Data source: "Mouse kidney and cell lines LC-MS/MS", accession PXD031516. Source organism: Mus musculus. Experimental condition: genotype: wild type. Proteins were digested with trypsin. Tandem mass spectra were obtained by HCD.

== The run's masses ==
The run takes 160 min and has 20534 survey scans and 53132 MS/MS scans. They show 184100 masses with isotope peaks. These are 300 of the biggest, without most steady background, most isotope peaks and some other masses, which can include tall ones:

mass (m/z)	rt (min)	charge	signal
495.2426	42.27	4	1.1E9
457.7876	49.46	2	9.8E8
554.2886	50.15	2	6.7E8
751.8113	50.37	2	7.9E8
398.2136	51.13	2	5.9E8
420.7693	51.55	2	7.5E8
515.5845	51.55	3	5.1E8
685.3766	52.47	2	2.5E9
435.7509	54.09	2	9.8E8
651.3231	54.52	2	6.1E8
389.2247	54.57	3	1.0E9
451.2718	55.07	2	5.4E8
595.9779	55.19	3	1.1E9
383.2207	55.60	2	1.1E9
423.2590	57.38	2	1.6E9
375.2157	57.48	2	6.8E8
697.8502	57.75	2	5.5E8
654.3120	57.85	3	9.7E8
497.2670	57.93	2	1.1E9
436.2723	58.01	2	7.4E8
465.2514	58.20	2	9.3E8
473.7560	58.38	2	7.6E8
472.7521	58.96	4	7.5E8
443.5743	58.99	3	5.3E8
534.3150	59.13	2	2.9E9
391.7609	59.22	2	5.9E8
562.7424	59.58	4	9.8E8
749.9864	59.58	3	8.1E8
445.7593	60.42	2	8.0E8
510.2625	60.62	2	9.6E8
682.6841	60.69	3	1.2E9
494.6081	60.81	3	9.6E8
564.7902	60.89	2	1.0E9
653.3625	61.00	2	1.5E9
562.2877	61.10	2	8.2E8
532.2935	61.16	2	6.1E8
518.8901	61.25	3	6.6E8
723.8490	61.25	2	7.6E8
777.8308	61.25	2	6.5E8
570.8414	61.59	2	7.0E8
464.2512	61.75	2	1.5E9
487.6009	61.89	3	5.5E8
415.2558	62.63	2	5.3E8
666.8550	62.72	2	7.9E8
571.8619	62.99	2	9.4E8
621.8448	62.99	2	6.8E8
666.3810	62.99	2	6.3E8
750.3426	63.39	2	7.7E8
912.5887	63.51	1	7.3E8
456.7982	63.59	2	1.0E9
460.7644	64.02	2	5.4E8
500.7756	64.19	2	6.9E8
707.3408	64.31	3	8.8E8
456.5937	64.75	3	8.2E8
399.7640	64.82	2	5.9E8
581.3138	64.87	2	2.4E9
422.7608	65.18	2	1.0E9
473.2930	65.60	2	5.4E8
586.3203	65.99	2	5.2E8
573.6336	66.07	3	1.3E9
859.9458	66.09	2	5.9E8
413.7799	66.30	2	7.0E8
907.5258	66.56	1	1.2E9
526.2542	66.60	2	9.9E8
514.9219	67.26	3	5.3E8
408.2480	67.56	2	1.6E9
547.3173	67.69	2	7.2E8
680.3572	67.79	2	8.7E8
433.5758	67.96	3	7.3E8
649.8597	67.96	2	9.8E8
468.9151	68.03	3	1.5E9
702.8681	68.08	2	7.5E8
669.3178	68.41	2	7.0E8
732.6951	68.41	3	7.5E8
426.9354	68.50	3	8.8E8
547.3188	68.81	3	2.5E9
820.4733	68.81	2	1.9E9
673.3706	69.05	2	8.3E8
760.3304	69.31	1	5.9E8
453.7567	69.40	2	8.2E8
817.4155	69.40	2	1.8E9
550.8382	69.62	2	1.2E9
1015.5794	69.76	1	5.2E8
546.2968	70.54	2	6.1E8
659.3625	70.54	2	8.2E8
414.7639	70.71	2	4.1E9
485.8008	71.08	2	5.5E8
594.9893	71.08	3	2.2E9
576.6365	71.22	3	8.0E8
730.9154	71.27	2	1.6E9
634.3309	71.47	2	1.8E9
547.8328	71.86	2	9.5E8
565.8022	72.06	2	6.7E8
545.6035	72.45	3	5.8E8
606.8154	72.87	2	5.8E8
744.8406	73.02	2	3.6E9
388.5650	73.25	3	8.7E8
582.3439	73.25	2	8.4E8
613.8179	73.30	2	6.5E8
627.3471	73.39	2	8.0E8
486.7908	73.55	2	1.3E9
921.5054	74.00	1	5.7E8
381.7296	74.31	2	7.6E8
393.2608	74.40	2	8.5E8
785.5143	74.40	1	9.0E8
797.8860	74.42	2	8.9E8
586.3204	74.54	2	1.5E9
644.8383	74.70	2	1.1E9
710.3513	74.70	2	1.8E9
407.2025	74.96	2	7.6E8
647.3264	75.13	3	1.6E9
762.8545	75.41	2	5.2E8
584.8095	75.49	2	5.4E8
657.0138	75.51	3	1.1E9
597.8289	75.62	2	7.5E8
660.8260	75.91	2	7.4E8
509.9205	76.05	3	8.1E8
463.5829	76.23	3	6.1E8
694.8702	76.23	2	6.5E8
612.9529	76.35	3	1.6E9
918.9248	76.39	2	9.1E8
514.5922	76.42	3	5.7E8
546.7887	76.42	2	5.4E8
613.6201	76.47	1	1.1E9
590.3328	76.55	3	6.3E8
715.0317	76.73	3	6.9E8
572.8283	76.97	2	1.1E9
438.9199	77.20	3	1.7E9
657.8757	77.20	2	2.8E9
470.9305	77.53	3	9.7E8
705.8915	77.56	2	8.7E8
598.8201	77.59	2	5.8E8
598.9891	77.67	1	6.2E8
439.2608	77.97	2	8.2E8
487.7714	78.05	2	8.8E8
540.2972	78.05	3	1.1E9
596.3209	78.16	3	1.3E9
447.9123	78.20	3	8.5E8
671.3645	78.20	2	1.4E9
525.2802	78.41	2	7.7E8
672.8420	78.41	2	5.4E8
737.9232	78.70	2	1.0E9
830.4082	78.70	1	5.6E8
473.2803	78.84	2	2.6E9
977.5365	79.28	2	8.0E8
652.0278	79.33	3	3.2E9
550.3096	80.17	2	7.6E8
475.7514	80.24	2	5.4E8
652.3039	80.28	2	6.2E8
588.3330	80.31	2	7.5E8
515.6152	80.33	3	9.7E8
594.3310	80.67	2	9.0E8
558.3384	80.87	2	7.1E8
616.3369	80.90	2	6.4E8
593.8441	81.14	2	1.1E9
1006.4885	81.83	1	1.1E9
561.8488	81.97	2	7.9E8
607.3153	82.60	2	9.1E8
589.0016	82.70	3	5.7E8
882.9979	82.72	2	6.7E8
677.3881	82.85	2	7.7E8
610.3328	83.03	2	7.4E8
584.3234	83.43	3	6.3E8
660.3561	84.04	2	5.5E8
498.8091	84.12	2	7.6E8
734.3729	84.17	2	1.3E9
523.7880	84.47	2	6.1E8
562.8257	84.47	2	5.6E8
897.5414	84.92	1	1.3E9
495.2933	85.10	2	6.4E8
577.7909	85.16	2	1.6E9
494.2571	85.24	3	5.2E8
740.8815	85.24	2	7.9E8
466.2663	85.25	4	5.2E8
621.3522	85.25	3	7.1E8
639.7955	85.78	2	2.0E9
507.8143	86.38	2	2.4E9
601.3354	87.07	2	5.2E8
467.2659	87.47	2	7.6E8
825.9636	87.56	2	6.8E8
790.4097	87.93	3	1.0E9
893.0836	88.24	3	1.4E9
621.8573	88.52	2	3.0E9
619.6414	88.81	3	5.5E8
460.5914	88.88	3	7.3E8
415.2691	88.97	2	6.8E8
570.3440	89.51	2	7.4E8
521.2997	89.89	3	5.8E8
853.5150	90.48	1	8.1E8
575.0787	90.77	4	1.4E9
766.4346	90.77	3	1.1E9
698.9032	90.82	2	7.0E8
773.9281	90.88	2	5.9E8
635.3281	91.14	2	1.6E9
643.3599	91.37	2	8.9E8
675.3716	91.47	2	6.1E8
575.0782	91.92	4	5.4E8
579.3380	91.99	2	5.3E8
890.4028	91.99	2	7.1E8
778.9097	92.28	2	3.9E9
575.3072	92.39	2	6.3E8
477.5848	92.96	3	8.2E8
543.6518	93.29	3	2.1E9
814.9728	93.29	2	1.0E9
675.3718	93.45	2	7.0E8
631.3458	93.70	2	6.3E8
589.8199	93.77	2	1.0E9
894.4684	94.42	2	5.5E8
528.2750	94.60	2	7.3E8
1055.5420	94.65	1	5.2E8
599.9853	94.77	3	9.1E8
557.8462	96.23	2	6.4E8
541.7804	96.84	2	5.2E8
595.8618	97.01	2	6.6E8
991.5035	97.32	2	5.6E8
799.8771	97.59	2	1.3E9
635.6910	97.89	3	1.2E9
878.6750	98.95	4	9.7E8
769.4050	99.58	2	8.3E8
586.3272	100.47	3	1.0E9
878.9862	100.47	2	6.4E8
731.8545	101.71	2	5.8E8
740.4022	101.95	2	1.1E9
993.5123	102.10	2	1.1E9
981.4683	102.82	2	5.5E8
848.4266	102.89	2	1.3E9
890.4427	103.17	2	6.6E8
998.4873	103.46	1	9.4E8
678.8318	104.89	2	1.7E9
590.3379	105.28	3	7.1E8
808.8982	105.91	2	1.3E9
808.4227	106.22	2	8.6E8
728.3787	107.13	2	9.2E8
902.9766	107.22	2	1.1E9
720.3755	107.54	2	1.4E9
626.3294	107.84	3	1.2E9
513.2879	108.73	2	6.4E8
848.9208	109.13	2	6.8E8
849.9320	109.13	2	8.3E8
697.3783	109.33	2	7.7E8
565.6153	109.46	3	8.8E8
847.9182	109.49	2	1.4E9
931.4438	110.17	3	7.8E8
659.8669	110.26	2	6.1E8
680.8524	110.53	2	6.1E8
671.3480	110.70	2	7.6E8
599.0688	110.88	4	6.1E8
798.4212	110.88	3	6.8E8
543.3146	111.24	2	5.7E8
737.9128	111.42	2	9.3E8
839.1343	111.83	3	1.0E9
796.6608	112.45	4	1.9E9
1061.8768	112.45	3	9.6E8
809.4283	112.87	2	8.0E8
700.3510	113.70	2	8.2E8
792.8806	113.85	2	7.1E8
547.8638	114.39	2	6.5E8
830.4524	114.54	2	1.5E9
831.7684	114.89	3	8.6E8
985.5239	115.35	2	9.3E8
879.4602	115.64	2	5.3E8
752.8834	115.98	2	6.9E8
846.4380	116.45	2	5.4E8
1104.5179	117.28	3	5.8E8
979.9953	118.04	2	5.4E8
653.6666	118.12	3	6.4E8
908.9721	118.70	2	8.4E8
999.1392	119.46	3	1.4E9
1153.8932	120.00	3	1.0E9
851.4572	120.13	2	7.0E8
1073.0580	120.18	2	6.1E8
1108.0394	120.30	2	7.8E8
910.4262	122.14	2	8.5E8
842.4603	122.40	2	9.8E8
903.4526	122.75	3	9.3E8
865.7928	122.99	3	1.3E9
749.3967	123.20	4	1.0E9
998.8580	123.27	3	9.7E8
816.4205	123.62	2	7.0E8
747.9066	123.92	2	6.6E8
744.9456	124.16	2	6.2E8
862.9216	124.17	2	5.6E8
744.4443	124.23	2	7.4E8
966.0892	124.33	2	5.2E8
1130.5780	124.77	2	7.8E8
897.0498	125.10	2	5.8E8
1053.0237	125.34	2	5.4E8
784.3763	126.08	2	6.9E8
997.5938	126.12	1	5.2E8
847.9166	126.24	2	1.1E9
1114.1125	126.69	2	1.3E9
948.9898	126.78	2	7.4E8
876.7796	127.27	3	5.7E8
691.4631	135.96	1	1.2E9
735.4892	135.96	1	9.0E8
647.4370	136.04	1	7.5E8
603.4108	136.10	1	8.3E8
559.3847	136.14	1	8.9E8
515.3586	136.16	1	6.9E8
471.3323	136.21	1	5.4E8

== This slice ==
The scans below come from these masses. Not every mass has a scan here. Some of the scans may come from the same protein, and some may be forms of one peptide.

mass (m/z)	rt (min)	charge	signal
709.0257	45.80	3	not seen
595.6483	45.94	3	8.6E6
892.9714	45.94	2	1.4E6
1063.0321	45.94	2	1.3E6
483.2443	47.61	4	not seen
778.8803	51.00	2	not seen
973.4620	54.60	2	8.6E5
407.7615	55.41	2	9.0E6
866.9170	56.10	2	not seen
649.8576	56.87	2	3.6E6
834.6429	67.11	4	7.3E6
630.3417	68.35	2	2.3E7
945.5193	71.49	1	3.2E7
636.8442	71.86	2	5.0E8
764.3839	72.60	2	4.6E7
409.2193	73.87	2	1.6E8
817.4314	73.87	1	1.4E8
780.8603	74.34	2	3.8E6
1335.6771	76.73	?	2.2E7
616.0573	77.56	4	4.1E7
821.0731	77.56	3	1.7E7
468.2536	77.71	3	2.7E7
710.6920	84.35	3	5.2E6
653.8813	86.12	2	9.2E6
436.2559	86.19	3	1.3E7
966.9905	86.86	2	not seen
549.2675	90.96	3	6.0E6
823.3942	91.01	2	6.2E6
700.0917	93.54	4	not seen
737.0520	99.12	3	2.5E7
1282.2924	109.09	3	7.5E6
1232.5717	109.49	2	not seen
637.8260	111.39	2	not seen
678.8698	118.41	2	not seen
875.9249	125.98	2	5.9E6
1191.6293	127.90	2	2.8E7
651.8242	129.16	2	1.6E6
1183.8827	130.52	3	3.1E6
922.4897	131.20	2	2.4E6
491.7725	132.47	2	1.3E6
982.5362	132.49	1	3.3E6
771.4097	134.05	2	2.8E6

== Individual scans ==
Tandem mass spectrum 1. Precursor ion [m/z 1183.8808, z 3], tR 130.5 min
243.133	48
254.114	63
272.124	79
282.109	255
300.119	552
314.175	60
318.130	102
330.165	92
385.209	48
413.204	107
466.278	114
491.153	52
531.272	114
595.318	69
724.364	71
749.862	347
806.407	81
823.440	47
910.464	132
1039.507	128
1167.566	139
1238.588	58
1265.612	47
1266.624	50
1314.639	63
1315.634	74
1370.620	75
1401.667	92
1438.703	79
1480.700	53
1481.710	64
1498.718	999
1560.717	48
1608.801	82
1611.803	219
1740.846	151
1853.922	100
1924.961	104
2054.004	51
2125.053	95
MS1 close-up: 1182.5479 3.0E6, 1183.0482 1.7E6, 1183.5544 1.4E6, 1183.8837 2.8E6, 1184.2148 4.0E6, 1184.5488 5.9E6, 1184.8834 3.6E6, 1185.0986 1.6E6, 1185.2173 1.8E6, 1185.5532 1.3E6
Assignments: internal-LE (243.133) | internal-AEA-H2O (254.114) | internal-AEA (272.124) | b3-H2O (300.119) | b3 (318.130) | internal-TLD (330.165) | internal-IAEA (385.209) | b4-H2O (413.204) | y3 (466.278) | internal-DC[Carbamidomethyl]NT (491.153) | y4 (595.318) | y5 (724.364) | y12++ (749.862) | y13++ (806.407) | y6 (823.440) | y7 (910.464) | y8 (1039.507) | y9 (1167.566) | y10 (1314.639) | y10 iso1 (1315.634) | y11 (1401.667) | y12-H2O (1480.700) | y12-H2O iso1 (1481.710) | y12 (1498.718) | y13 (1611.803) | y14 (1740.846) | y15 (1853.922) | y16 (1924.961) | y17 (2054.004) | y18 (2125.053)
Candidate: DTTLDC[Carbamidomethyl]NTDEFIAEALELPSFQESVEEYRK
Est. probability: 0.99
Could also be: none found

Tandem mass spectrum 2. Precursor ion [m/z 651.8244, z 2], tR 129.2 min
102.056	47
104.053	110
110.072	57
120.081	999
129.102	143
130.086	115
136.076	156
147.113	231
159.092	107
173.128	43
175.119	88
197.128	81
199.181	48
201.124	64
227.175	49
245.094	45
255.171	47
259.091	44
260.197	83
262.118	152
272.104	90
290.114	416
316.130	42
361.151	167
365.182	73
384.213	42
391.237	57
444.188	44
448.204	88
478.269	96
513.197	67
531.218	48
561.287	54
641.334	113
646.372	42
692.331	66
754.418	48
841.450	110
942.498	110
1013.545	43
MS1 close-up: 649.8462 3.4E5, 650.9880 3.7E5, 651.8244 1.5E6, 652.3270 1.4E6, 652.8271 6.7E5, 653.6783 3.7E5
Assignments: immonium M (104.053) | immonium F (120.081) | y1-H2O (129.102) | y1-NH3 (130.086) | immonium Y (136.076) | y1 (147.113) | internal-SL-CO (173.128) | internal-SL (201.124) | y2 (260.197) | a2 (262.118) | b2-H2O (272.104) | b2 (290.114) | b3 (361.151) | y3 (391.237) | b4-H2O (444.188) | y4 (478.269) | b5-H2O (531.218) | y5 (641.334) | y6 (754.418) | y7 (841.450) | y8 (942.498)
Candidate: [Formyl]-NFATSLYSMIK
Est. probability: 0.85
Could also be: none found

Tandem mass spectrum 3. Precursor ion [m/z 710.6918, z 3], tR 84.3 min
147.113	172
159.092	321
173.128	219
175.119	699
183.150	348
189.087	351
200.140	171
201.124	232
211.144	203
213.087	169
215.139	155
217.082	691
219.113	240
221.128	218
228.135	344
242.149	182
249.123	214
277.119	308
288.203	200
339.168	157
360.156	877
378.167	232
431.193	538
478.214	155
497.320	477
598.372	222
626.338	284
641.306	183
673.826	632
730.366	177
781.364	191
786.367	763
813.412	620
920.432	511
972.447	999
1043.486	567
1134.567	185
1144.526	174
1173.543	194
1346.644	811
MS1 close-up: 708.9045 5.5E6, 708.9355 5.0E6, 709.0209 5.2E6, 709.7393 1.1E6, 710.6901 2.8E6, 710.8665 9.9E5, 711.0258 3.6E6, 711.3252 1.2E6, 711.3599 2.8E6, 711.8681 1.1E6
Assignments: y1 (175.119) | a2 (189.087) | b2 (217.082) | y11++ (673.826) | y12++ (730.366) | y7 (920.432) | y9 (1134.567) | y11 (1346.644)
Candidate: SEVQNLLPDTITEEEKER
Est. probability: 0.90
Could also be: none found

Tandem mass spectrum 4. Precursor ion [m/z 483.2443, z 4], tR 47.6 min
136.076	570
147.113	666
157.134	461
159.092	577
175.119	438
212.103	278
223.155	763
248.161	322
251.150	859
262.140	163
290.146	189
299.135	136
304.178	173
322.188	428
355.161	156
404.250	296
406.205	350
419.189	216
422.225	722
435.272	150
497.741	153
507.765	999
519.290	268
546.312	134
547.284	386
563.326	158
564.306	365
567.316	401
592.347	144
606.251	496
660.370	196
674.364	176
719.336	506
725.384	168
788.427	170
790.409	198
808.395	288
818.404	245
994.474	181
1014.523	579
Assignments: immonium Y (136.076) | y1 (147.113) | immonium W (159.092) | y2 (248.161) | internal-PNS (299.135) | y4 (404.250) | b9++ (497.741) | y5 (567.316) | y13++ (719.336) | y7 (725.384) | b8 (808.395) | b9 (994.474)
Candidate: KGVHAEEGWPNSAYGVTK
Est. probability: 0.90
Could also be: none found

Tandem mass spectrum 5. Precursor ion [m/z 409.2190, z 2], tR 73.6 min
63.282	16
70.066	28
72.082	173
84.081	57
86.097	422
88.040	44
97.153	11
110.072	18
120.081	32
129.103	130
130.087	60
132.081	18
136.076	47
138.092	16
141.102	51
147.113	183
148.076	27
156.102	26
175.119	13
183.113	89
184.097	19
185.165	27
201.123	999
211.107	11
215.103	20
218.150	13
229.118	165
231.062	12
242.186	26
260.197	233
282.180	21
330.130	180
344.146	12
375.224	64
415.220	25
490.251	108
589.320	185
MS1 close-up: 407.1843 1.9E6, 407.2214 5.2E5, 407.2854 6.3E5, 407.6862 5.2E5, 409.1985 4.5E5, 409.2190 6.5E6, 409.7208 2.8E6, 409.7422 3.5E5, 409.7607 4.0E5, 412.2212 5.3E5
Assignments: immonium V (72.082) | immonium K-NH3 (84.081) | immonium L/I (86.097) | a1 (88.040) | y1-H2O (129.103) | y1-NH3 (130.087) | y1 (147.113) | a2 (201.123) | b2-H2O (211.107) | internal-VD (215.103) | b2 (229.118) | internal-DD (231.062) | y2-H2O (242.186) | y2 (260.197) | internal-VDD (330.130) | internal-DDL (344.146) | y3 (375.224) | y4 (490.251) | y5 (589.320)
Candidate: DLVDDLK
Est. probability: 0.99
Could also be: none found

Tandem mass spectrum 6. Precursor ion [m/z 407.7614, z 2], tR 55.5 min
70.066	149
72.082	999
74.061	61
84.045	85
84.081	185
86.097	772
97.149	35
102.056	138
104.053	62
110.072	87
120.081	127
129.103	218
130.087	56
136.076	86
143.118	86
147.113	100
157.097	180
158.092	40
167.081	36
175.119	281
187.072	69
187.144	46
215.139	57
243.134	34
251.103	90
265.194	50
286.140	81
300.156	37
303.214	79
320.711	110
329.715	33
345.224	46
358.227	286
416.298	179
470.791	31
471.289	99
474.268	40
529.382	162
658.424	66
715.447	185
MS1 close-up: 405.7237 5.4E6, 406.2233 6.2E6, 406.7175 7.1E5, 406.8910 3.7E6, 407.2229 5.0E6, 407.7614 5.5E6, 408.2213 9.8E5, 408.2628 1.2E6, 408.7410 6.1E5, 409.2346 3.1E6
Assignments: immonium V (72.082) | immonium K-NH3 (84.081) | immonium L/I (86.097) | y1-H2O (129.103) | y1-NH3 (130.087) | y1 (147.113) | b2 (187.072) | y4++ (265.194) | b3 (286.140) | y2 (303.214) | y3 (416.298) | y4 (529.382)
Candidate: DAVLIRK
Est. probability: 0.60
Could also be: VADLRLK - 0.10

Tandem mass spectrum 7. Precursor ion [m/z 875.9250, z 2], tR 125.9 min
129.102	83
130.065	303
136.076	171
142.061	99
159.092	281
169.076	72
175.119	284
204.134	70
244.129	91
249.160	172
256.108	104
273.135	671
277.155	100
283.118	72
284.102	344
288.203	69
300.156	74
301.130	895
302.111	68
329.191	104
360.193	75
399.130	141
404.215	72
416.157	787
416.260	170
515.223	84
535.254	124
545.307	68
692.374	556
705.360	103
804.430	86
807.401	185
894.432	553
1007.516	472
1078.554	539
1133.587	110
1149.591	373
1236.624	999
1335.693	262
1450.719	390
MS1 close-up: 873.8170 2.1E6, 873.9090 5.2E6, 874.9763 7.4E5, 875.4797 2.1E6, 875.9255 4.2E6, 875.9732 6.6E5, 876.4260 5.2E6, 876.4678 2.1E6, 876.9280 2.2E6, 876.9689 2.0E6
Assignments: immonium W (159.092) | y1 (175.119) | a2 (273.135) | b2-H2O (283.118) | b2-NH3 (284.102) | y2 (288.203) | b2 (301.130) | b3-NH3 (399.130) | b3 (416.157) | y3 (416.260) | b4 (515.223) | y4 (545.307) | y5 (692.374) | y6 (807.401) | y7 (894.432) | y8 (1007.516) | y9 (1078.554) | y10 (1149.591) | y11 (1236.624) | y12 (1335.693) | y13 (1450.719)
Candidate: NWDVSAALSDFEQLR
Est. probability: 0.99
Could also be: none found

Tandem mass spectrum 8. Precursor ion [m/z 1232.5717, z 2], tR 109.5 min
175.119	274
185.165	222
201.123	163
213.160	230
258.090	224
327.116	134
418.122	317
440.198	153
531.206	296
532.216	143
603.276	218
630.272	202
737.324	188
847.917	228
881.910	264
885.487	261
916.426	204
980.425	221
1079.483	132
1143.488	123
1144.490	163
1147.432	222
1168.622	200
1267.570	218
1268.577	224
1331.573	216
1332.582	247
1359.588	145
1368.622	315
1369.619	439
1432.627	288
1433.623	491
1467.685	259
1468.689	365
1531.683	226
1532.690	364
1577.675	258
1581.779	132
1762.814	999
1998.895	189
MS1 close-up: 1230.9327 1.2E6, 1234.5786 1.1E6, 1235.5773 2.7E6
Assignments: y2-NH3 (201.123) | b7 (603.276) | y16++ (881.910) | y8 (885.487) | y16 (1762.814)
Candidate: ASSSAQAVPPSSC[Carbamidomethyl]DFSPGDLVWAK
Est. probability: 0.60
Could also be: none found

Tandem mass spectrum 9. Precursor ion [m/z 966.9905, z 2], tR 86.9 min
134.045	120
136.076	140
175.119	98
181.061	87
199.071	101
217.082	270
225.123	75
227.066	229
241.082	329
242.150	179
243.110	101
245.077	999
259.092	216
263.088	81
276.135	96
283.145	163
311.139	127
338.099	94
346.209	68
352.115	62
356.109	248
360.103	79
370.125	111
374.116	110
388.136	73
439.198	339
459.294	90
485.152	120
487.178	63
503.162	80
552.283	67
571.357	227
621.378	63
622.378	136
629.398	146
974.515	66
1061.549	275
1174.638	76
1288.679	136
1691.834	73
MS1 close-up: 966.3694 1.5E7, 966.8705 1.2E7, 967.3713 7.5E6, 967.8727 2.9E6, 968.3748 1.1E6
Assignments: b2-NH3 (225.123) | b2 (242.150) | y3 (346.209) | y4 (459.294) | y6 (629.398) | y9 (974.515) | y10 (1061.549) | y11 (1174.638) | y12 (1288.679) | y16 (1691.834)
Candidate: LQGSC[Carbamidomethyl]VNISTEDGLLQAK
Est. probability: 0.90
Could also be: none found

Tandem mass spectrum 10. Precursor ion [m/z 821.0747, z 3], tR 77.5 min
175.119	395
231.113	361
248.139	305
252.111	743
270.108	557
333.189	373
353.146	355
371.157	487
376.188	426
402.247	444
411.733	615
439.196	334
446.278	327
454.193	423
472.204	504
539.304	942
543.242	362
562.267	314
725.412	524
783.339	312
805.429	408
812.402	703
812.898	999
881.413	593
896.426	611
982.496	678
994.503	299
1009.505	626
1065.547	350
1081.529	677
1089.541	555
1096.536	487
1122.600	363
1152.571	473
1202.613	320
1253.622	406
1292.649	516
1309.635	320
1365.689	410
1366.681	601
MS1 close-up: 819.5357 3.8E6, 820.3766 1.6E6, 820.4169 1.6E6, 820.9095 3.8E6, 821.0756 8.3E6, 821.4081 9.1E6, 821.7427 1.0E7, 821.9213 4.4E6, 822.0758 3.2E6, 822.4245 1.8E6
Assignments: y1 (175.119) | internal-GPD (270.108) | internal-GPDT (371.157) | y3 (402.247) | y7++ (411.733) | y4 (539.304) | y6 (725.412) | b7 (783.339) | y7-NH3 (805.429) | b8 (896.426) | y8 (982.496) | b9 (1009.505) | y9 (1096.536) | b10 (1122.600) | b12 (1365.689)
Candidate: FGPDTQHLILNENC[Carbamidomethyl]PSVHNLR
Est. probability: 0.99
Could also be: none found

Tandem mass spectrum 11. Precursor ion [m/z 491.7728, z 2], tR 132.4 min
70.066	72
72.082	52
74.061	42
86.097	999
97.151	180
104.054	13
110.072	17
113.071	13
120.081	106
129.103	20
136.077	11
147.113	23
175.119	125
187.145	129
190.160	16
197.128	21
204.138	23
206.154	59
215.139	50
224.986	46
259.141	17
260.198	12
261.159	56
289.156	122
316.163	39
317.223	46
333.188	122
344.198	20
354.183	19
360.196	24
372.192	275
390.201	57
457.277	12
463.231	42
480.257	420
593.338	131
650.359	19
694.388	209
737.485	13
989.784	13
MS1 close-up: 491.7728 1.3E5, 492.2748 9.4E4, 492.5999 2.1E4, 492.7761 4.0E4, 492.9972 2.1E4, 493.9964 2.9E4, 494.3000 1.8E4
Assignments: immonium T (74.061) | immonium L/I (86.097) | immonium F (120.081) | y1 (175.119) | internal-IT-CO (187.145) | internal-IT-H2O (197.128) | internal-IT (215.139) | y2-NH3 (259.141) | a2 (261.159) | b2 (289.156) | y3-NH3 (316.163) | y3 (333.188) | b3-H2O (372.192) | b3 (390.201) | y4-NH3 (463.231) | y4 (480.257) | y5 (593.338) | b5 (650.359) | y6 (694.388)
Candidate: [Formyl]-FITIFGTR
Est. probability: 0.85
Could also be: none found

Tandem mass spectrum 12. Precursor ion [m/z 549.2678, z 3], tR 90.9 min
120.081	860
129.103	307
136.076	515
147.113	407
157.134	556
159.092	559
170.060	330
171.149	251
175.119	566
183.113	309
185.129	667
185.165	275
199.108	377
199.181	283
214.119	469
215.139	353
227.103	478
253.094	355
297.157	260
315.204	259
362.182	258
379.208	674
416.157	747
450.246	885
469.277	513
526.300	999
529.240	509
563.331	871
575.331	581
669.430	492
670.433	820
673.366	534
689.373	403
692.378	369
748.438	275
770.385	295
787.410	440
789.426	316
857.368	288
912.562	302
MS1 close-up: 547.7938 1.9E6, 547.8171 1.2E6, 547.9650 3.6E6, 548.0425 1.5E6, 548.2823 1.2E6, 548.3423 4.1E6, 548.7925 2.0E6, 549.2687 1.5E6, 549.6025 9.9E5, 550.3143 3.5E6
Assignments: immonium F (120.081) | immonium W (159.092) | y1 (175.119) | y3-NH3 (362.182) | y3 (379.208) | y4 (450.246) | y5 (563.331) | y6 (692.378) | y7 (789.426) | b8 (857.368)
Candidate: GNWAHSGFPEIAFGR
Est. probability: 0.90
Could also be: none found

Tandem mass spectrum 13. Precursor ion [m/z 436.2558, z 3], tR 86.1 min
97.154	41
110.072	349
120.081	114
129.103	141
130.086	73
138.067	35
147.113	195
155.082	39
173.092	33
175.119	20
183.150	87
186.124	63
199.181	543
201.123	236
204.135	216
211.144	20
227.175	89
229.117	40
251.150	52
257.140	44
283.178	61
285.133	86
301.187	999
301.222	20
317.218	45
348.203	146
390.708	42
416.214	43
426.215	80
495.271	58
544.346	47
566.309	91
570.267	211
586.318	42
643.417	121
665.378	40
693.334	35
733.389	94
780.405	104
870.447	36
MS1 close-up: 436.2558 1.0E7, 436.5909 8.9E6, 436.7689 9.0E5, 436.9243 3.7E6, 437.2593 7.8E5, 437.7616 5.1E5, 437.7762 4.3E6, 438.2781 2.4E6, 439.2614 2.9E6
Assignments: immonium H (110.072) | immonium F (120.081) | y1-H2O (129.103) | y1-NH3 (130.086) | y1 (147.113) | internal-PG (155.082) | internal-LP-CO (183.150) | y2-H2O (186.124) | a2 (199.181) | y2 (204.135) | internal-LP (211.144) | b2 (227.175) | internal-LH (251.150) | internal-HF-CO (257.140) | y3-H2O (283.178) | internal-HF (285.133) | y3 (301.187) | internal-PLH (348.203) | y4 (416.214) | internal-PLHF (495.271) | internal-PLHFA (566.309) | y6 (586.318) | internal-PLHFAV (665.378) | y7 (733.389) | y8 (870.447)
Candidate: LLPLHFAVDPGK
Est. probability: 0.99
Could also be: none found

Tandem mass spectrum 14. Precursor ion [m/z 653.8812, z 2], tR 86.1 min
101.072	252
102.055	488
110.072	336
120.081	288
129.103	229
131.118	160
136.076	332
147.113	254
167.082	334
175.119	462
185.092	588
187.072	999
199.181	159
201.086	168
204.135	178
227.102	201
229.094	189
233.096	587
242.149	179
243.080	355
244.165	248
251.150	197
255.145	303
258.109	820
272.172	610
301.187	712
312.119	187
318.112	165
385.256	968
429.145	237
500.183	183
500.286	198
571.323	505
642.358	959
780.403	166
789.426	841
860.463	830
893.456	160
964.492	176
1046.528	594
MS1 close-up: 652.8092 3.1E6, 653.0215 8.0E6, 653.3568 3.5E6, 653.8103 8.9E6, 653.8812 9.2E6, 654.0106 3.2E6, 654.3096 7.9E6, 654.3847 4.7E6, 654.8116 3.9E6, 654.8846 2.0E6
Same neutral mass as scan 13, in a different charge state and at about the same time. The peaks in common include scan 13's y1, y2 and y3.
Assignments: immonium H (110.072) | immonium F (120.081) | y1-H2O (129.103) | y1 (147.113) | a2 (199.181) | y2 (204.135) | y3 (301.187)
Candidate: LLPLHFAVDPGK
Est. probability: 0.90
Could also be: none found
Probable second peptide in the scan: EMGEAFAADIPR [z=2] - y1 (175.119) | y2 (272.172) | b3 (318.112) | y3 (385.256) | y4 (500.286) | y5 (571.323) | y6 (642.358) | y7 (789.426) | y8 (860.463) | y10 (1046.528)

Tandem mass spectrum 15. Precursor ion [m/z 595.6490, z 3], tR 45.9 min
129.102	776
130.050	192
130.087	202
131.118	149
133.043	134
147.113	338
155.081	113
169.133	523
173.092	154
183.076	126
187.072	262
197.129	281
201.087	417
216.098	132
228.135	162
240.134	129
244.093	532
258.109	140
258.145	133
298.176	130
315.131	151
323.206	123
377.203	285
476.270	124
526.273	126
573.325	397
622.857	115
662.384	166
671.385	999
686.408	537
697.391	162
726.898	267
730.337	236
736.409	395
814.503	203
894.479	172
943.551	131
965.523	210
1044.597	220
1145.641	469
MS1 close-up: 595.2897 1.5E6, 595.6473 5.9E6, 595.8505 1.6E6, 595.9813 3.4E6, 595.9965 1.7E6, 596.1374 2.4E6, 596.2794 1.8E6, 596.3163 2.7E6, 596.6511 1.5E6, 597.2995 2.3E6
Assignments: y1-H2O (129.102) | y1-NH3 (130.087) | y1 (147.113) | internal-PV-CO (169.133) | internal-EA-CO (173.092) | internal-EA-H2O (183.076) | internal-GE (187.072) | internal-PV (197.129) | internal-EA (201.087) | a3 (216.098) | b3 (244.093) | internal-GEA (258.109) | y2-H2O (258.145) | internal-PVT (298.176) | b4 (315.131) | y3 (377.203) | y4 (476.270) | y10++ (573.325) | y11++ (622.857) | y12-H2O++ (662.384) | y12++ (671.385) | y6 (686.408) | y13-H2O++ (726.898) | y7 (814.503) | y8 (943.551) | y9 (1044.597) | y10 (1145.641)
Candidate: GGEAEPVTTEKPLVTEK
Est. probability: 0.99
Could also be: none found

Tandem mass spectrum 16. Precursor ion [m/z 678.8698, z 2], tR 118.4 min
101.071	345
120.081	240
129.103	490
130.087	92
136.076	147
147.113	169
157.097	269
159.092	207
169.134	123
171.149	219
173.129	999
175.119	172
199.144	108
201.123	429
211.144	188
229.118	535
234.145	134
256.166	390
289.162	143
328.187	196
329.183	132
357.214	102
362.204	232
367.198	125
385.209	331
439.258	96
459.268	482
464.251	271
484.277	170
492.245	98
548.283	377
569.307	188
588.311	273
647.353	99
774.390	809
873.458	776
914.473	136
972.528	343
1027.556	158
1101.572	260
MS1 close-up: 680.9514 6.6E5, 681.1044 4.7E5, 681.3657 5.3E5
Assignments: a2 (129.103) | b2 (157.097) | immonium W (159.092) | internal-VV-CO (171.149) | y1 (175.119) | internal-VV (199.144) | internal-VE-CO (201.123) | internal-VE (229.118) | b3 (256.166) | y3 (289.162) | internal-VVE (328.187) | a4 (357.214) | b4-H2O (367.198) | b4 (385.209) | y5 (459.268) | b5 (484.277) | y6 (588.311) | y7 (774.390) | y8 (873.458) | y9 (972.528) | y10 (1101.572)
Candidate: GVVEVVWEGLGGR
Est. probability: 0.99
Could also be: none found

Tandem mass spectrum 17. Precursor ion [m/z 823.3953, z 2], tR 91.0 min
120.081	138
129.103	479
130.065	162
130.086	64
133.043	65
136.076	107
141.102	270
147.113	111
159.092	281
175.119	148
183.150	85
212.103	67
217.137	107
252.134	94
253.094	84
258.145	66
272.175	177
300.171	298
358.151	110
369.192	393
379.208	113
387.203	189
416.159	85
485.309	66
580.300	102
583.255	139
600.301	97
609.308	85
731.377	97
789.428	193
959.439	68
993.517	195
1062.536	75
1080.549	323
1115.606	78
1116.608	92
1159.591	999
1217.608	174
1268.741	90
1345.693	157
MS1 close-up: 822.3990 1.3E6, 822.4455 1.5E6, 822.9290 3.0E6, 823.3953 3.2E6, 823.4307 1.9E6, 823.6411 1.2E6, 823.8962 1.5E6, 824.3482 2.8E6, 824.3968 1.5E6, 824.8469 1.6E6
Same neutral mass as scan 12, at another charge and at about the same time. Recurring here: scan 12's y1, y3 and y7.
Assignments: immonium F (120.081) | immonium W (159.092) | y1 (175.119) | b3 (358.151) | y3 (379.208) | y11-H2O++ (600.301) | y11++ (609.308) | y7 (789.428) | y9 (993.517) | y10-H2O (1062.536) | y10 (1080.549) | y11 (1217.608)
Candidate: GNWAHSGFPEIAFGR
Est. probability: 0.99
Could also be: none found

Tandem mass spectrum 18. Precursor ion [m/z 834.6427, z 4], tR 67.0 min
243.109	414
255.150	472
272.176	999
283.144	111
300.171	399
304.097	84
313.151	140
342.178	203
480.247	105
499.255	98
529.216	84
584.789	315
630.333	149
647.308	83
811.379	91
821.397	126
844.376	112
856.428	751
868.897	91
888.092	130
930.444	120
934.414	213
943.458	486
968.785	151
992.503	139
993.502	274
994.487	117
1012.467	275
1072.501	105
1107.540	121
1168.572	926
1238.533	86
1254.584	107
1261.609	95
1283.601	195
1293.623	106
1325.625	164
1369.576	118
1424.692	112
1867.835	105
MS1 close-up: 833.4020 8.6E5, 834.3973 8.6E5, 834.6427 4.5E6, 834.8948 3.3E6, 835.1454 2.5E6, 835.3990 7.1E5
Assignments: a2 (272.176) | b2 (300.171) | internal-MDG (304.097) | internal-PQS (313.151) | internal-PASKD (499.255) | y11++ (584.789) | y6 (630.333) | y8 (856.428) | y27+++ (930.444) | y9 (943.458) | y28+++ (968.785) | y29+++ (1012.467) | y11 (1168.572) | y12 (1283.601)
Candidate: WLMDGAAEGPERPEEPASKDPQSPEGQAQAR selected as M+1
Est. probability: 0.90
Could also be: none found

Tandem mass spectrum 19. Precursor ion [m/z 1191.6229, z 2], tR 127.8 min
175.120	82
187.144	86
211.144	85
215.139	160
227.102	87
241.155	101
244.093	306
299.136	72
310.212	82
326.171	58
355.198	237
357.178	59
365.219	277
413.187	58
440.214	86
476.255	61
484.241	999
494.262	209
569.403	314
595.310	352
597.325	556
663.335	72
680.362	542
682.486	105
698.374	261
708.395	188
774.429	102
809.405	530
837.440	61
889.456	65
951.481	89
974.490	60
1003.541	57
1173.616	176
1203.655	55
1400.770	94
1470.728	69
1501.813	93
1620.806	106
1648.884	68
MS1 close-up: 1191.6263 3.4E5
Assignments: a2 (187.144) | b2 (215.139) | b3-H2O (310.212) | y5 (569.403) | y6 (682.486) | y14 (1400.770) | y15 (1501.813) | y16 (1648.884)
Candidate: TLLEGGYFTGN[Deamidated]GDSSTVLPLVLK
Est. probability: 0.75
Could also be: none found

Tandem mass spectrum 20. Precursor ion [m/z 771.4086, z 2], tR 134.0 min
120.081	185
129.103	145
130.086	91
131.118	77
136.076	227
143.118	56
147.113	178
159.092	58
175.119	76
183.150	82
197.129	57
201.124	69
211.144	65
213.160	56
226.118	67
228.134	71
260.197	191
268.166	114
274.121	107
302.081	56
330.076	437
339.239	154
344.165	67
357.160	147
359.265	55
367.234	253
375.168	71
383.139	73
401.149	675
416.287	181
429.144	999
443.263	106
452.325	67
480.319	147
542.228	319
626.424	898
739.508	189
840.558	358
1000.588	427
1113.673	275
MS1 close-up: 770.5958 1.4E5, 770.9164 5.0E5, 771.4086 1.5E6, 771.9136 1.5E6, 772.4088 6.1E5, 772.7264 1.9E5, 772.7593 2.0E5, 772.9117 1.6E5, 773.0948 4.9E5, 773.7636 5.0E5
Assignments: y1-H2O (129.103) | y1-NH3 (130.086) | y1 (147.113) | internal-LP-CO (183.150) | internal-LP (211.144) | internal-VL (213.160) | y2 (260.197) | internal-PLG (268.166) | internal-LC[Carbamidomethyl] (274.121) | a3 (302.081) | b3 (330.076) | internal-LC[Carbamidomethyl]T-H2O (357.160) | y3 (359.265) | internal-PLGV (367.234) | internal-LC[Carbamidomethyl]T (375.168) | a4 (401.149) | y4 (416.287) | b4 (429.144) | internal-PLGVL (480.319) | b5 (542.228) | y6 (626.424) | y7 (739.508) | y8 (840.558) | y9 (1000.588) | y10 (1113.673)
Candidate: C[Pyro-carbamidomethyl]DAVLC[Carbamidomethyl]TLPLGVLK
Est. probability: 0.70
Could also be: none found

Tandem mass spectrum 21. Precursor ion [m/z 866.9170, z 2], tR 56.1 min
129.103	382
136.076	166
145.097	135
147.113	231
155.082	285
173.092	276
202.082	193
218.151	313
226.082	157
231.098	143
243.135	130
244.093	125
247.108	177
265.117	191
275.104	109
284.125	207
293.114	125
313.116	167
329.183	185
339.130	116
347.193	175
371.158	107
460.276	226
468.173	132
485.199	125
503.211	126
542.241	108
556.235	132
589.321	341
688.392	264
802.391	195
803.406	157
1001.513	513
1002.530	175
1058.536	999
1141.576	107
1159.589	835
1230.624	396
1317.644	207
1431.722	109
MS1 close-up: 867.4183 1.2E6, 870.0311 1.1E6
Assignments: y1-H2O (129.103) | a2 (145.097) | y1 (147.113) | b2-H2O (155.082) | b2 (173.092) | internal-NS (202.082) | y2 (218.151) | internal-EN-H2O (226.082) | internal-TE (231.098) | internal-EL (243.135) | internal-EN (244.093) | b3-H2O (284.125) | y3-H2O (329.183) | y3 (347.193) | internal-GPTD (371.158) | y4 (460.276) | b5-H2O (485.199) | b5 (503.211) | b6-H2O (556.235) | y5 (589.321) | y6 (688.392) | y9 (1001.513) | y10 (1058.536) | y11-H2O (1141.576) | y11 (1159.589) | y12 (1230.624) | y13 (1317.644)
Candidate: ATENSATGPTDVELEAK
Est. probability: 0.99
Could also be: none found

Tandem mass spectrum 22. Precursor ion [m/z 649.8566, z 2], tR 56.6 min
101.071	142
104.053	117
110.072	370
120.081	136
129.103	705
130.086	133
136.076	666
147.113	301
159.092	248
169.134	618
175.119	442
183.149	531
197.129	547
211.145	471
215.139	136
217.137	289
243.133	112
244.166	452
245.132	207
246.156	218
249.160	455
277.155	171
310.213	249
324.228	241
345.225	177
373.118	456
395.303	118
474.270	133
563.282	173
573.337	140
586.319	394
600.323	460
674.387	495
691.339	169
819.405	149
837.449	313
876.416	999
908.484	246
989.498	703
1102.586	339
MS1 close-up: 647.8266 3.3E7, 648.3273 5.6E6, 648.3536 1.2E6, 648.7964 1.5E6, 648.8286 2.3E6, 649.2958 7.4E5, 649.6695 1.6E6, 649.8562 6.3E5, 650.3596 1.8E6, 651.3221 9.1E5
Assignments: immonium Q (101.071) | a2 (169.134) | y1 (175.119) | b2 (197.129) | y2 (246.156) | b3 (310.213) | internal-PLL (324.228) | y5 (563.282) | y11++ (600.323) | y6 (691.339) | y8 (876.416) | y9 (989.498) | y10 (1102.586)
Candidate: VPLLGQQTSEAR
Est. probability: 0.99
Could also be: none found

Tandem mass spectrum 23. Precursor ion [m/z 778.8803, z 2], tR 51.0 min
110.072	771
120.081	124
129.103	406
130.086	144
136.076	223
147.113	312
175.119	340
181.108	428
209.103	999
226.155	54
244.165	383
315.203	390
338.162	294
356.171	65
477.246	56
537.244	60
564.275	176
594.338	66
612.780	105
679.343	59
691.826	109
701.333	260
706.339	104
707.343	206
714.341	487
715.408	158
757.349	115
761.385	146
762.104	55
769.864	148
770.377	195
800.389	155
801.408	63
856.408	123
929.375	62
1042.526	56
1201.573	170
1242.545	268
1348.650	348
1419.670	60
Assignments: immonium H (110.072) | immonium F (120.081) | y1-H2O (129.103) | y1-NH3 (130.086) | y1 (147.113) | a2 (181.108) | b2 (209.103) | b3-H2O (338.162) | b3 (356.171) | y4 (477.246) | y5 (564.275) | b12++ (612.780) | y6 (701.333) | b7 (757.349) | prec-H2O++ (769.864) | b8 (856.408) | y11 (1201.573) | y12 (1348.650) | y13 (1419.670)
Candidate: HAFGC[Carbamidomethyl]ALVHSSGWK
Est. probability: 0.90
Could also be: none found

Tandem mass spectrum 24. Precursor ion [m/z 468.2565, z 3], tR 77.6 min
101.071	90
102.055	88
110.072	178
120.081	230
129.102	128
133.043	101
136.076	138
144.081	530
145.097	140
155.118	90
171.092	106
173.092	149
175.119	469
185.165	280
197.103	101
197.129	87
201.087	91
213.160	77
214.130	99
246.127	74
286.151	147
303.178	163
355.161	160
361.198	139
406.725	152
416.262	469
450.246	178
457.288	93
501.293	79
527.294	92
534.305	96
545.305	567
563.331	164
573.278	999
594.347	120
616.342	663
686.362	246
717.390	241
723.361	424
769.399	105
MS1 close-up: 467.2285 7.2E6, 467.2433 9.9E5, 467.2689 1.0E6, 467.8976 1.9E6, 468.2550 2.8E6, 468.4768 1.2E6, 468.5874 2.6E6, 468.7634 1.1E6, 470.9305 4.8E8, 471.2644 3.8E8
Assignments: immonium Q (101.071) | immonium E (102.055) | immonium F (120.081) | internal-TA-CO (145.097) | internal-TA (173.092) | y1 (175.119) | b2-NH3 (197.103) | internal-AE (201.087) | b2 (214.130) | y2-NH3 (286.151) | y2 (303.178) | b3 (361.198) | y3 (416.262) | y4-H2O (527.294) | y4 (545.305) | b5 (573.278) | y5 (616.342) | b6 (686.362) | y6 (717.390) | b7-H2O (769.399)
Candidate: GRFPDLTAELQR
Est. probability: 0.90
Could also be: none found

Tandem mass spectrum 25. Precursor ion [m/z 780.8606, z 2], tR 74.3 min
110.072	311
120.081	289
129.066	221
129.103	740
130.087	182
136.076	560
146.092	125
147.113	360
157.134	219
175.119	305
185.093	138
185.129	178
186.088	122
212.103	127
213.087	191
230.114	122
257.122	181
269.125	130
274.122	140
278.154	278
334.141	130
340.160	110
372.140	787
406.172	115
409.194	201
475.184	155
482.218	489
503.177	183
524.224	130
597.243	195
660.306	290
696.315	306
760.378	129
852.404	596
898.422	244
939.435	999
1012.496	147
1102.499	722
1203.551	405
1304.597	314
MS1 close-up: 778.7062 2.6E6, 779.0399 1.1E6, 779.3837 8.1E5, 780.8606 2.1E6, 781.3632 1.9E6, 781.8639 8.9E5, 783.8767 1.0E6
Assignments: immonium F (120.081) | b2 (129.066) | immonium Y (136.076) | y1 (175.119) | internal-GQ (186.088) | internal-QT-H2O (212.103) | internal-QT (230.114) | b3 (257.122) | b4-H2O (340.160) | y3 (482.218) | y4 (597.243) | y5 (696.315) | y7 (852.404) | y8 (939.435) | y9 (1102.499) | y10 (1203.551) | y11 (1304.597)
Candidate: AGQTTYSGVVDC[Carbamidomethyl]FR
Est. probability: 0.99
Could also be: none found

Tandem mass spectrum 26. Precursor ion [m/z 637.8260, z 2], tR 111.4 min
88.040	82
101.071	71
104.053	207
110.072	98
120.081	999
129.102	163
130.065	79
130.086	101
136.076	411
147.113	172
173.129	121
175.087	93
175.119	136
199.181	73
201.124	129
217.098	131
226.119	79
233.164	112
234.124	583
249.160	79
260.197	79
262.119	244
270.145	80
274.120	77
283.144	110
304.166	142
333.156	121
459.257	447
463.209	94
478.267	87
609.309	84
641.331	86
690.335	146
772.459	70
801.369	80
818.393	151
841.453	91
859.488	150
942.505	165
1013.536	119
Against scan 2, this peptide measures about 28.00 Da lighter. Shared peaks include scan 2's y1, y2, y4, y5, y7 and y8. Moved by the same mass: that scan's b2 to 262.119, b3 to 333.156.
Assignments: immonium M (104.053) | immonium F (120.081) | y1-H2O (129.102) | y1-NH3 (130.086) | immonium Y (136.076) | y1 (147.113) | internal-SL-CO (173.129) | internal-SL (201.124) | a2 (234.124) | y2 (260.197) | b2 (262.119) | b3 (333.156) | y4 (478.267) | y5 (641.331) | y7 (841.453) | y8 (942.505) | y9 (1013.536)
Candidate: NFATSLYSMIK
Est. probability: 0.99
Could also be: none found
Probable second peptide in the scan: TPAILEASAGAIQNLC[Carbamidomethyl]AGR [z=3] - y1 (175.119) | b3 (270.145) | y4 (463.209) | y6 (690.335) | y7 (818.393)

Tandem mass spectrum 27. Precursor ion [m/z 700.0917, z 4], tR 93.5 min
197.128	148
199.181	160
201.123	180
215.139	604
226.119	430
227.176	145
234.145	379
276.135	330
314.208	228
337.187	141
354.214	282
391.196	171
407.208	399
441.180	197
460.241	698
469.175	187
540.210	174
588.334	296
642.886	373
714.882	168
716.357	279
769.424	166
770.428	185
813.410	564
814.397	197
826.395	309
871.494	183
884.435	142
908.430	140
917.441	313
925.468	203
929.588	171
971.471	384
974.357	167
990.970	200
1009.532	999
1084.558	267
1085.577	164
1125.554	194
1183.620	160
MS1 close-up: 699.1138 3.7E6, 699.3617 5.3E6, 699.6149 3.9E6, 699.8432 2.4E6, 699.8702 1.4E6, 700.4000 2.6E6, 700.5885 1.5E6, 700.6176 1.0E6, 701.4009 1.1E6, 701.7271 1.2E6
Assignments: b2 (276.135) | internal-PQK (354.214) | y3 (391.196) | y7++ (407.208) | y6 (716.357) | y7 (813.410) | y9 (1009.532)
Candidate: FQVEDHC[Carbamidomethyl]FADLAPQKPVPPLDTDR selected as M+2
Est. probability: 0.55
Could also be: FQVEDHC[Carbamidomethyl]FADLAPQ[Deamidated]KPVPPLDTDR selected as M+1 - 0.05

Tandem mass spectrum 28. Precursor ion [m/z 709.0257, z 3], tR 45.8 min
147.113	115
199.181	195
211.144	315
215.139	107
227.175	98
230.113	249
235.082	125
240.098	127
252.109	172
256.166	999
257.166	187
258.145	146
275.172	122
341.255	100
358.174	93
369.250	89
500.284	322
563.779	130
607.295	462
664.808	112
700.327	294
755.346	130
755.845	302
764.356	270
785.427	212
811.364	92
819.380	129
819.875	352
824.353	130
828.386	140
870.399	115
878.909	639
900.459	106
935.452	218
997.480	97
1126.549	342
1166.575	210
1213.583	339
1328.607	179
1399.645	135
Assignments: y1 (147.113) | internal-LL-CO (199.181) | internal-LT (215.139) | internal-LL (227.175) | internal-TQ (230.113) | b3 (256.166) | y2-NH3 (258.145) | y2 (275.172) | a4 (341.255) | internal-TQQ (358.174) | b4 (369.250) | y4 (500.284) | y9++ (563.779) | y10++ (607.295) | y11++ (664.808) | y12++ (700.327) | y13-H2O++ (755.346) | y13-NH3++ (755.845) | y13++ (764.356) | y6 (785.427) | y14-H2O++ (819.380) | y14-NH3++ (819.875) | y14++ (828.386) | y15-NH3++ (870.399) | y15++ (878.909) | y7 (900.459) | y16++ (935.452) | y9 (1126.549) | y10 (1213.583) | y11 (1328.607) | y12 (1399.645)
Candidate: AALLTQQADSPEDREPQQK
Est. probability: 0.99
Could also be: none found

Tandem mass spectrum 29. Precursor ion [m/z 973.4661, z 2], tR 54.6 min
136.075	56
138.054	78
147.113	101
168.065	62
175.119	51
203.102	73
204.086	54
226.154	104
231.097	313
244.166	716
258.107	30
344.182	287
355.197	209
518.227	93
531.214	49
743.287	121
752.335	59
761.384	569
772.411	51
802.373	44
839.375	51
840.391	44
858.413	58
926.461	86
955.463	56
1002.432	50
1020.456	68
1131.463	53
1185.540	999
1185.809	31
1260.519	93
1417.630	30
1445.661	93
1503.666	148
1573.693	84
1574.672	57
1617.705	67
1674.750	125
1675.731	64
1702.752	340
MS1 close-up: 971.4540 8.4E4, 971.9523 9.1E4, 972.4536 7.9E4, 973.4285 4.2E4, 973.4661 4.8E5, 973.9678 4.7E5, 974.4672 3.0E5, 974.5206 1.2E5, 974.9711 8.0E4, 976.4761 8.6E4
Assignments: immonium Y (136.075) | y1 (147.113) | a2 (203.102) | y2-H2O (226.154) | b2 (231.097) | y2 (244.166) | internal-QE (258.107) | b3 (344.182) | y3-H2O (355.197) | internal-PYQE (518.227) | y13++ (752.335) | y6 (761.384) | y15++ (858.413) | b8 (926.461) | y9 (1020.456) | b11 (1185.540) | b13 (1445.661) | y13 (1503.666) | b14 (1573.693) | a15 (1674.750) | b15 (1702.752)
Candidate: TEIVPDRDGSDPYQEPK
Est. probability: 0.99
Could also be: none found

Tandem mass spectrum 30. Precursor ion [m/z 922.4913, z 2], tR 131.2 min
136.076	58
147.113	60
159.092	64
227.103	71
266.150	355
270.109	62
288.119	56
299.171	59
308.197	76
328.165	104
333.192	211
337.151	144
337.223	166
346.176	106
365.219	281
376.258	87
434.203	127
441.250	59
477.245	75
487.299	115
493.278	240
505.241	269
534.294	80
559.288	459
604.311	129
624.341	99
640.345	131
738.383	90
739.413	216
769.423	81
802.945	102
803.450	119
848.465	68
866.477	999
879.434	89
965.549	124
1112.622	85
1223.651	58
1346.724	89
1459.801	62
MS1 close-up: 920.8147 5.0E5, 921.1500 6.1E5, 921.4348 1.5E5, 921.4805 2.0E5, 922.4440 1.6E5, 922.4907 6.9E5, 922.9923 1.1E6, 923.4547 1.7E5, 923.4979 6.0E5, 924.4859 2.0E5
Assignments: y1 (147.113) | immonium W (159.092) | internal-PE (227.103) | internal-PPA (266.150) | internal-AVQ (299.171) | internal-PPL (308.197) | y2 (333.192) | b3 (337.151) | internal-PPAV (365.219) | b4 (434.203) | internal-FVPP (441.250) | a5 (477.245) | internal-PPAVQ (493.278) | b5 (505.241) | internal-PPLPE (534.294) | y4 (559.288) | b6 (604.311) | internal-PPAVQF (640.345) | y6 (769.423) | y14++ (802.945) | y14++ iso1 (803.450) | y7-H2O (848.465) | y7 (866.477) | b8 (879.434) | y8 (965.549) | y9 (1112.622) | y10-NH3 (1223.651)
Candidate: [Gln->pyro-Glu]-QQPPAVQFVPPLPEWK
Est. probability: 0.99
Could also be: none found

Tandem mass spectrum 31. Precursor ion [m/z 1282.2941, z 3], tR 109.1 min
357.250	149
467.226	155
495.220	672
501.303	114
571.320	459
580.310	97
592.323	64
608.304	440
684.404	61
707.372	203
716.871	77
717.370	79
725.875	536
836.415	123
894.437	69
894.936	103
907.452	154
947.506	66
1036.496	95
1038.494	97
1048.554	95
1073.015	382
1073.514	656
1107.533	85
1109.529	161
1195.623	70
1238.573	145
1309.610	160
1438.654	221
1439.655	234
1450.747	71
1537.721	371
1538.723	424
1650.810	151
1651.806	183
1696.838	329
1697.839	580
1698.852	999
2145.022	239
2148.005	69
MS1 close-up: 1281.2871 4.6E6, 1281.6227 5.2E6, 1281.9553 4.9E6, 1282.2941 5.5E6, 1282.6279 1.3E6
Assignments: none made
Candidate: no peptide assigned

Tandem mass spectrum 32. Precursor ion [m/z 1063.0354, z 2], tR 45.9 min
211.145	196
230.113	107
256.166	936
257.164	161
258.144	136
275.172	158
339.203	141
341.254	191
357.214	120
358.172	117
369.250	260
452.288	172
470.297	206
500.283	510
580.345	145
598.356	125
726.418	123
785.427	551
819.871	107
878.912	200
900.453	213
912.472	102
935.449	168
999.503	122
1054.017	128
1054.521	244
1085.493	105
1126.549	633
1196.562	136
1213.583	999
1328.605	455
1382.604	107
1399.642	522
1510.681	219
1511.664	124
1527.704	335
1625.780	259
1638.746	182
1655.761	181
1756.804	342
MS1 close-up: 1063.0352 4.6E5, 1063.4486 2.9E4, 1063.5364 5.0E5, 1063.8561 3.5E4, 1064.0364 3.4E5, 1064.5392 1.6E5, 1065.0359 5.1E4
The same neutral mass as scan 28, at another charge and at about the same time. The peaks in common include scan 28's y6, y7, y9, y10, y11, y12, y15++ and y16++.
Assignments: internal-TQ (230.113) | b3 (256.166) | y2-NH3 (258.144) | y2 (275.172) | a4 (341.254) | internal-TQQ (358.172) | b4 (369.250) | b5-H2O (452.288) | b5 (470.297) | y4 (500.283) | b6-H2O (580.345) | b6 (598.356) | b7 (726.418) | y6 (785.427) | y14-NH3++ (819.871) | y15++ (878.912) | y7 (900.453) | b9 (912.472) | y16++ (935.449) | b10 (999.503) | prec-H2O++ (1054.017) | prec-NH3++ (1054.521) | y9 (1126.549) | y10-NH3 (1196.562) | y10 (1213.583) | y11 (1328.605) | y12 (1399.642) | y13-NH3 (1510.681) | y13 (1527.704) | b15 (1625.780) | y14-NH3 (1638.746) | y14 (1655.761) | y15 (1756.804)
Candidate: AALLTQQADSPEDREPQQK
Est. probability: 0.99
Could also be: none found

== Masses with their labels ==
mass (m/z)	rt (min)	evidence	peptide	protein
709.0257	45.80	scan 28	AALLTQQADSPEDREPQQK	Elac2
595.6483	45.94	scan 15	GGEAEPVTTEKPLVTEK	Palm3
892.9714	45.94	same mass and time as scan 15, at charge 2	GGEAEPVTTEKPLVTEK	Palm3
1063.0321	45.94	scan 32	AALLTQQADSPEDREPQQK	Elac2
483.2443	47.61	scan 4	KGVHAEEGWPNSAYGVTK	Cbr1
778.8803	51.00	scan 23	HAFGC[Carbamidomethyl]ALVHSSGWK	Elac2
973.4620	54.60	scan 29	TEIVPDRDGSDPYQEPK	Pcyt2
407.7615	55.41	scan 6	DAVLIRK (uncertain)	-
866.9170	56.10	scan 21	ATENSATGPTDVELEAK	Palm3
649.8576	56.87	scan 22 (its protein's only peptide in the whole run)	VPLLGQQTSEAR	Rgl3 (rests on one peptide)
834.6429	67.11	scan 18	WLMDGAAEGPERPEEPASKDPQSPEGQAQAR selected as M+1	Palm3
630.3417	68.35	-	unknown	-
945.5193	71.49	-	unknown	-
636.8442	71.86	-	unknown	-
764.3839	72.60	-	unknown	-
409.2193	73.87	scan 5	DLVDDLK	Anxa5
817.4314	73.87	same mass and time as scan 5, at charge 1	DLVDDLK	Anxa5
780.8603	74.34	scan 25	AGQTTYSGVVDC[Carbamidomethyl]FR	Slc25a12
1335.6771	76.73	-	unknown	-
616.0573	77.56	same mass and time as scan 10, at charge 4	FGPDTQHLILNENC[Carbamidomethyl]PSVHNLR	Elac2
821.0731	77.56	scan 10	FGPDTQHLILNENC[Carbamidomethyl]PSVHNLR	Elac2
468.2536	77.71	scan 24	GRFPDLTAELQR	Msh6
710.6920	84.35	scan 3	SEVQNLLPDTITEEEKER	Smg1
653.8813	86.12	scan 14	LLPLHFAVDPGK	Otud7b (or a close relative)
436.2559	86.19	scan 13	LLPLHFAVDPGK	Otud7b (or a close relative)
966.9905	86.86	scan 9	LQGSC[Carbamidomethyl]VNISTEDGLLQAK	Fam185a
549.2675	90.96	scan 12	GNWAHSGFPEIAFGR	Msh6
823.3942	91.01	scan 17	GNWAHSGFPEIAFGR	Msh6
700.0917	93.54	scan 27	FQVEDHC[Carbamidomethyl]FADLAPQKPVPPLDTDR selected as M+2 (uncertain)	Pold2, if the peptide is right
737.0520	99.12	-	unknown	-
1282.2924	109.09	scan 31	unknown	-
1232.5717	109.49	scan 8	ASSSAQAVPPSSC[Carbamidomethyl]DFSPGDLVWAK (uncertain)	Msh6, if the peptide is right
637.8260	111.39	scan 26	NFATSLYSMIK	Anxa5
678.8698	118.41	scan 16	GVVEVVWEGLGGR	Palm3
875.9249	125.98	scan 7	NWDVSAALSDFEQLR	Otud7b
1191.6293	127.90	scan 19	TLLEGGYFTGN[Deamidated]GDSSTVLPLVLK (uncertain)	Msh6, if the peptide is right
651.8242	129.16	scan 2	[Formyl]-NFATSLYSMIK	Anxa5
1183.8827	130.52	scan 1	DTTLDC[Carbamidomethyl]NTDEFIAEALELPSFQESVEEYRK	Elac2
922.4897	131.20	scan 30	[Gln->pyro-Glu]-QQPPAVQFVPPLPEWK	Kdm1a
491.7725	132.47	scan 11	[Formyl]-FITIFGTR	Anxa5
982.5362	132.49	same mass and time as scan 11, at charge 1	[Formyl]-FITIFGTR	Anxa5
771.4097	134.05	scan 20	C[Pyro-carbamidomethyl]DAVLC[Carbamidomethyl]TLPLGVLK (uncertain)	Kdm1a, if the peptide is right

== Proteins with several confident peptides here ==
- Scans 1, 10, 23, 28 and 32: 4 peptides of Zinc phosphodiesterase ELAC protein 2 (Elac2, Q80Y81). These scans cover residues 357-377, 432-461, 643-656 and 788-806 of its 831 residues.
- Scans 2, 5, 11 and 26: 3 peptides of Annexin A5 (Anxa5, P48036). These scans cover residues 62-68, 192-199 and 289-299 of its 319 residues.
- Scans 7, 13 and 14: 2 peptides of OTU domain-containing protein 7B (Otud7b, B2RUR8). These scans cover residues 31-45 and 386-397 of its 840 residues. 1 of the peptides could also come from a close relative.
- Scans 12, 17 and 24: 2 peptides of DNA mismatch repair protein Msh6 (Msh6, P54276). These scans cover residues 453-467 and 897-908 of its 1358 residues. Scans 8 and 19 may belong here too.
- Scans 15, 16, 18 and 21: 4 peptides of Paralemmin-3 (Palm3, A2TJV2). These scans cover residues 65-95, 237-253, 282-294 and 482-498 of its 734 residues.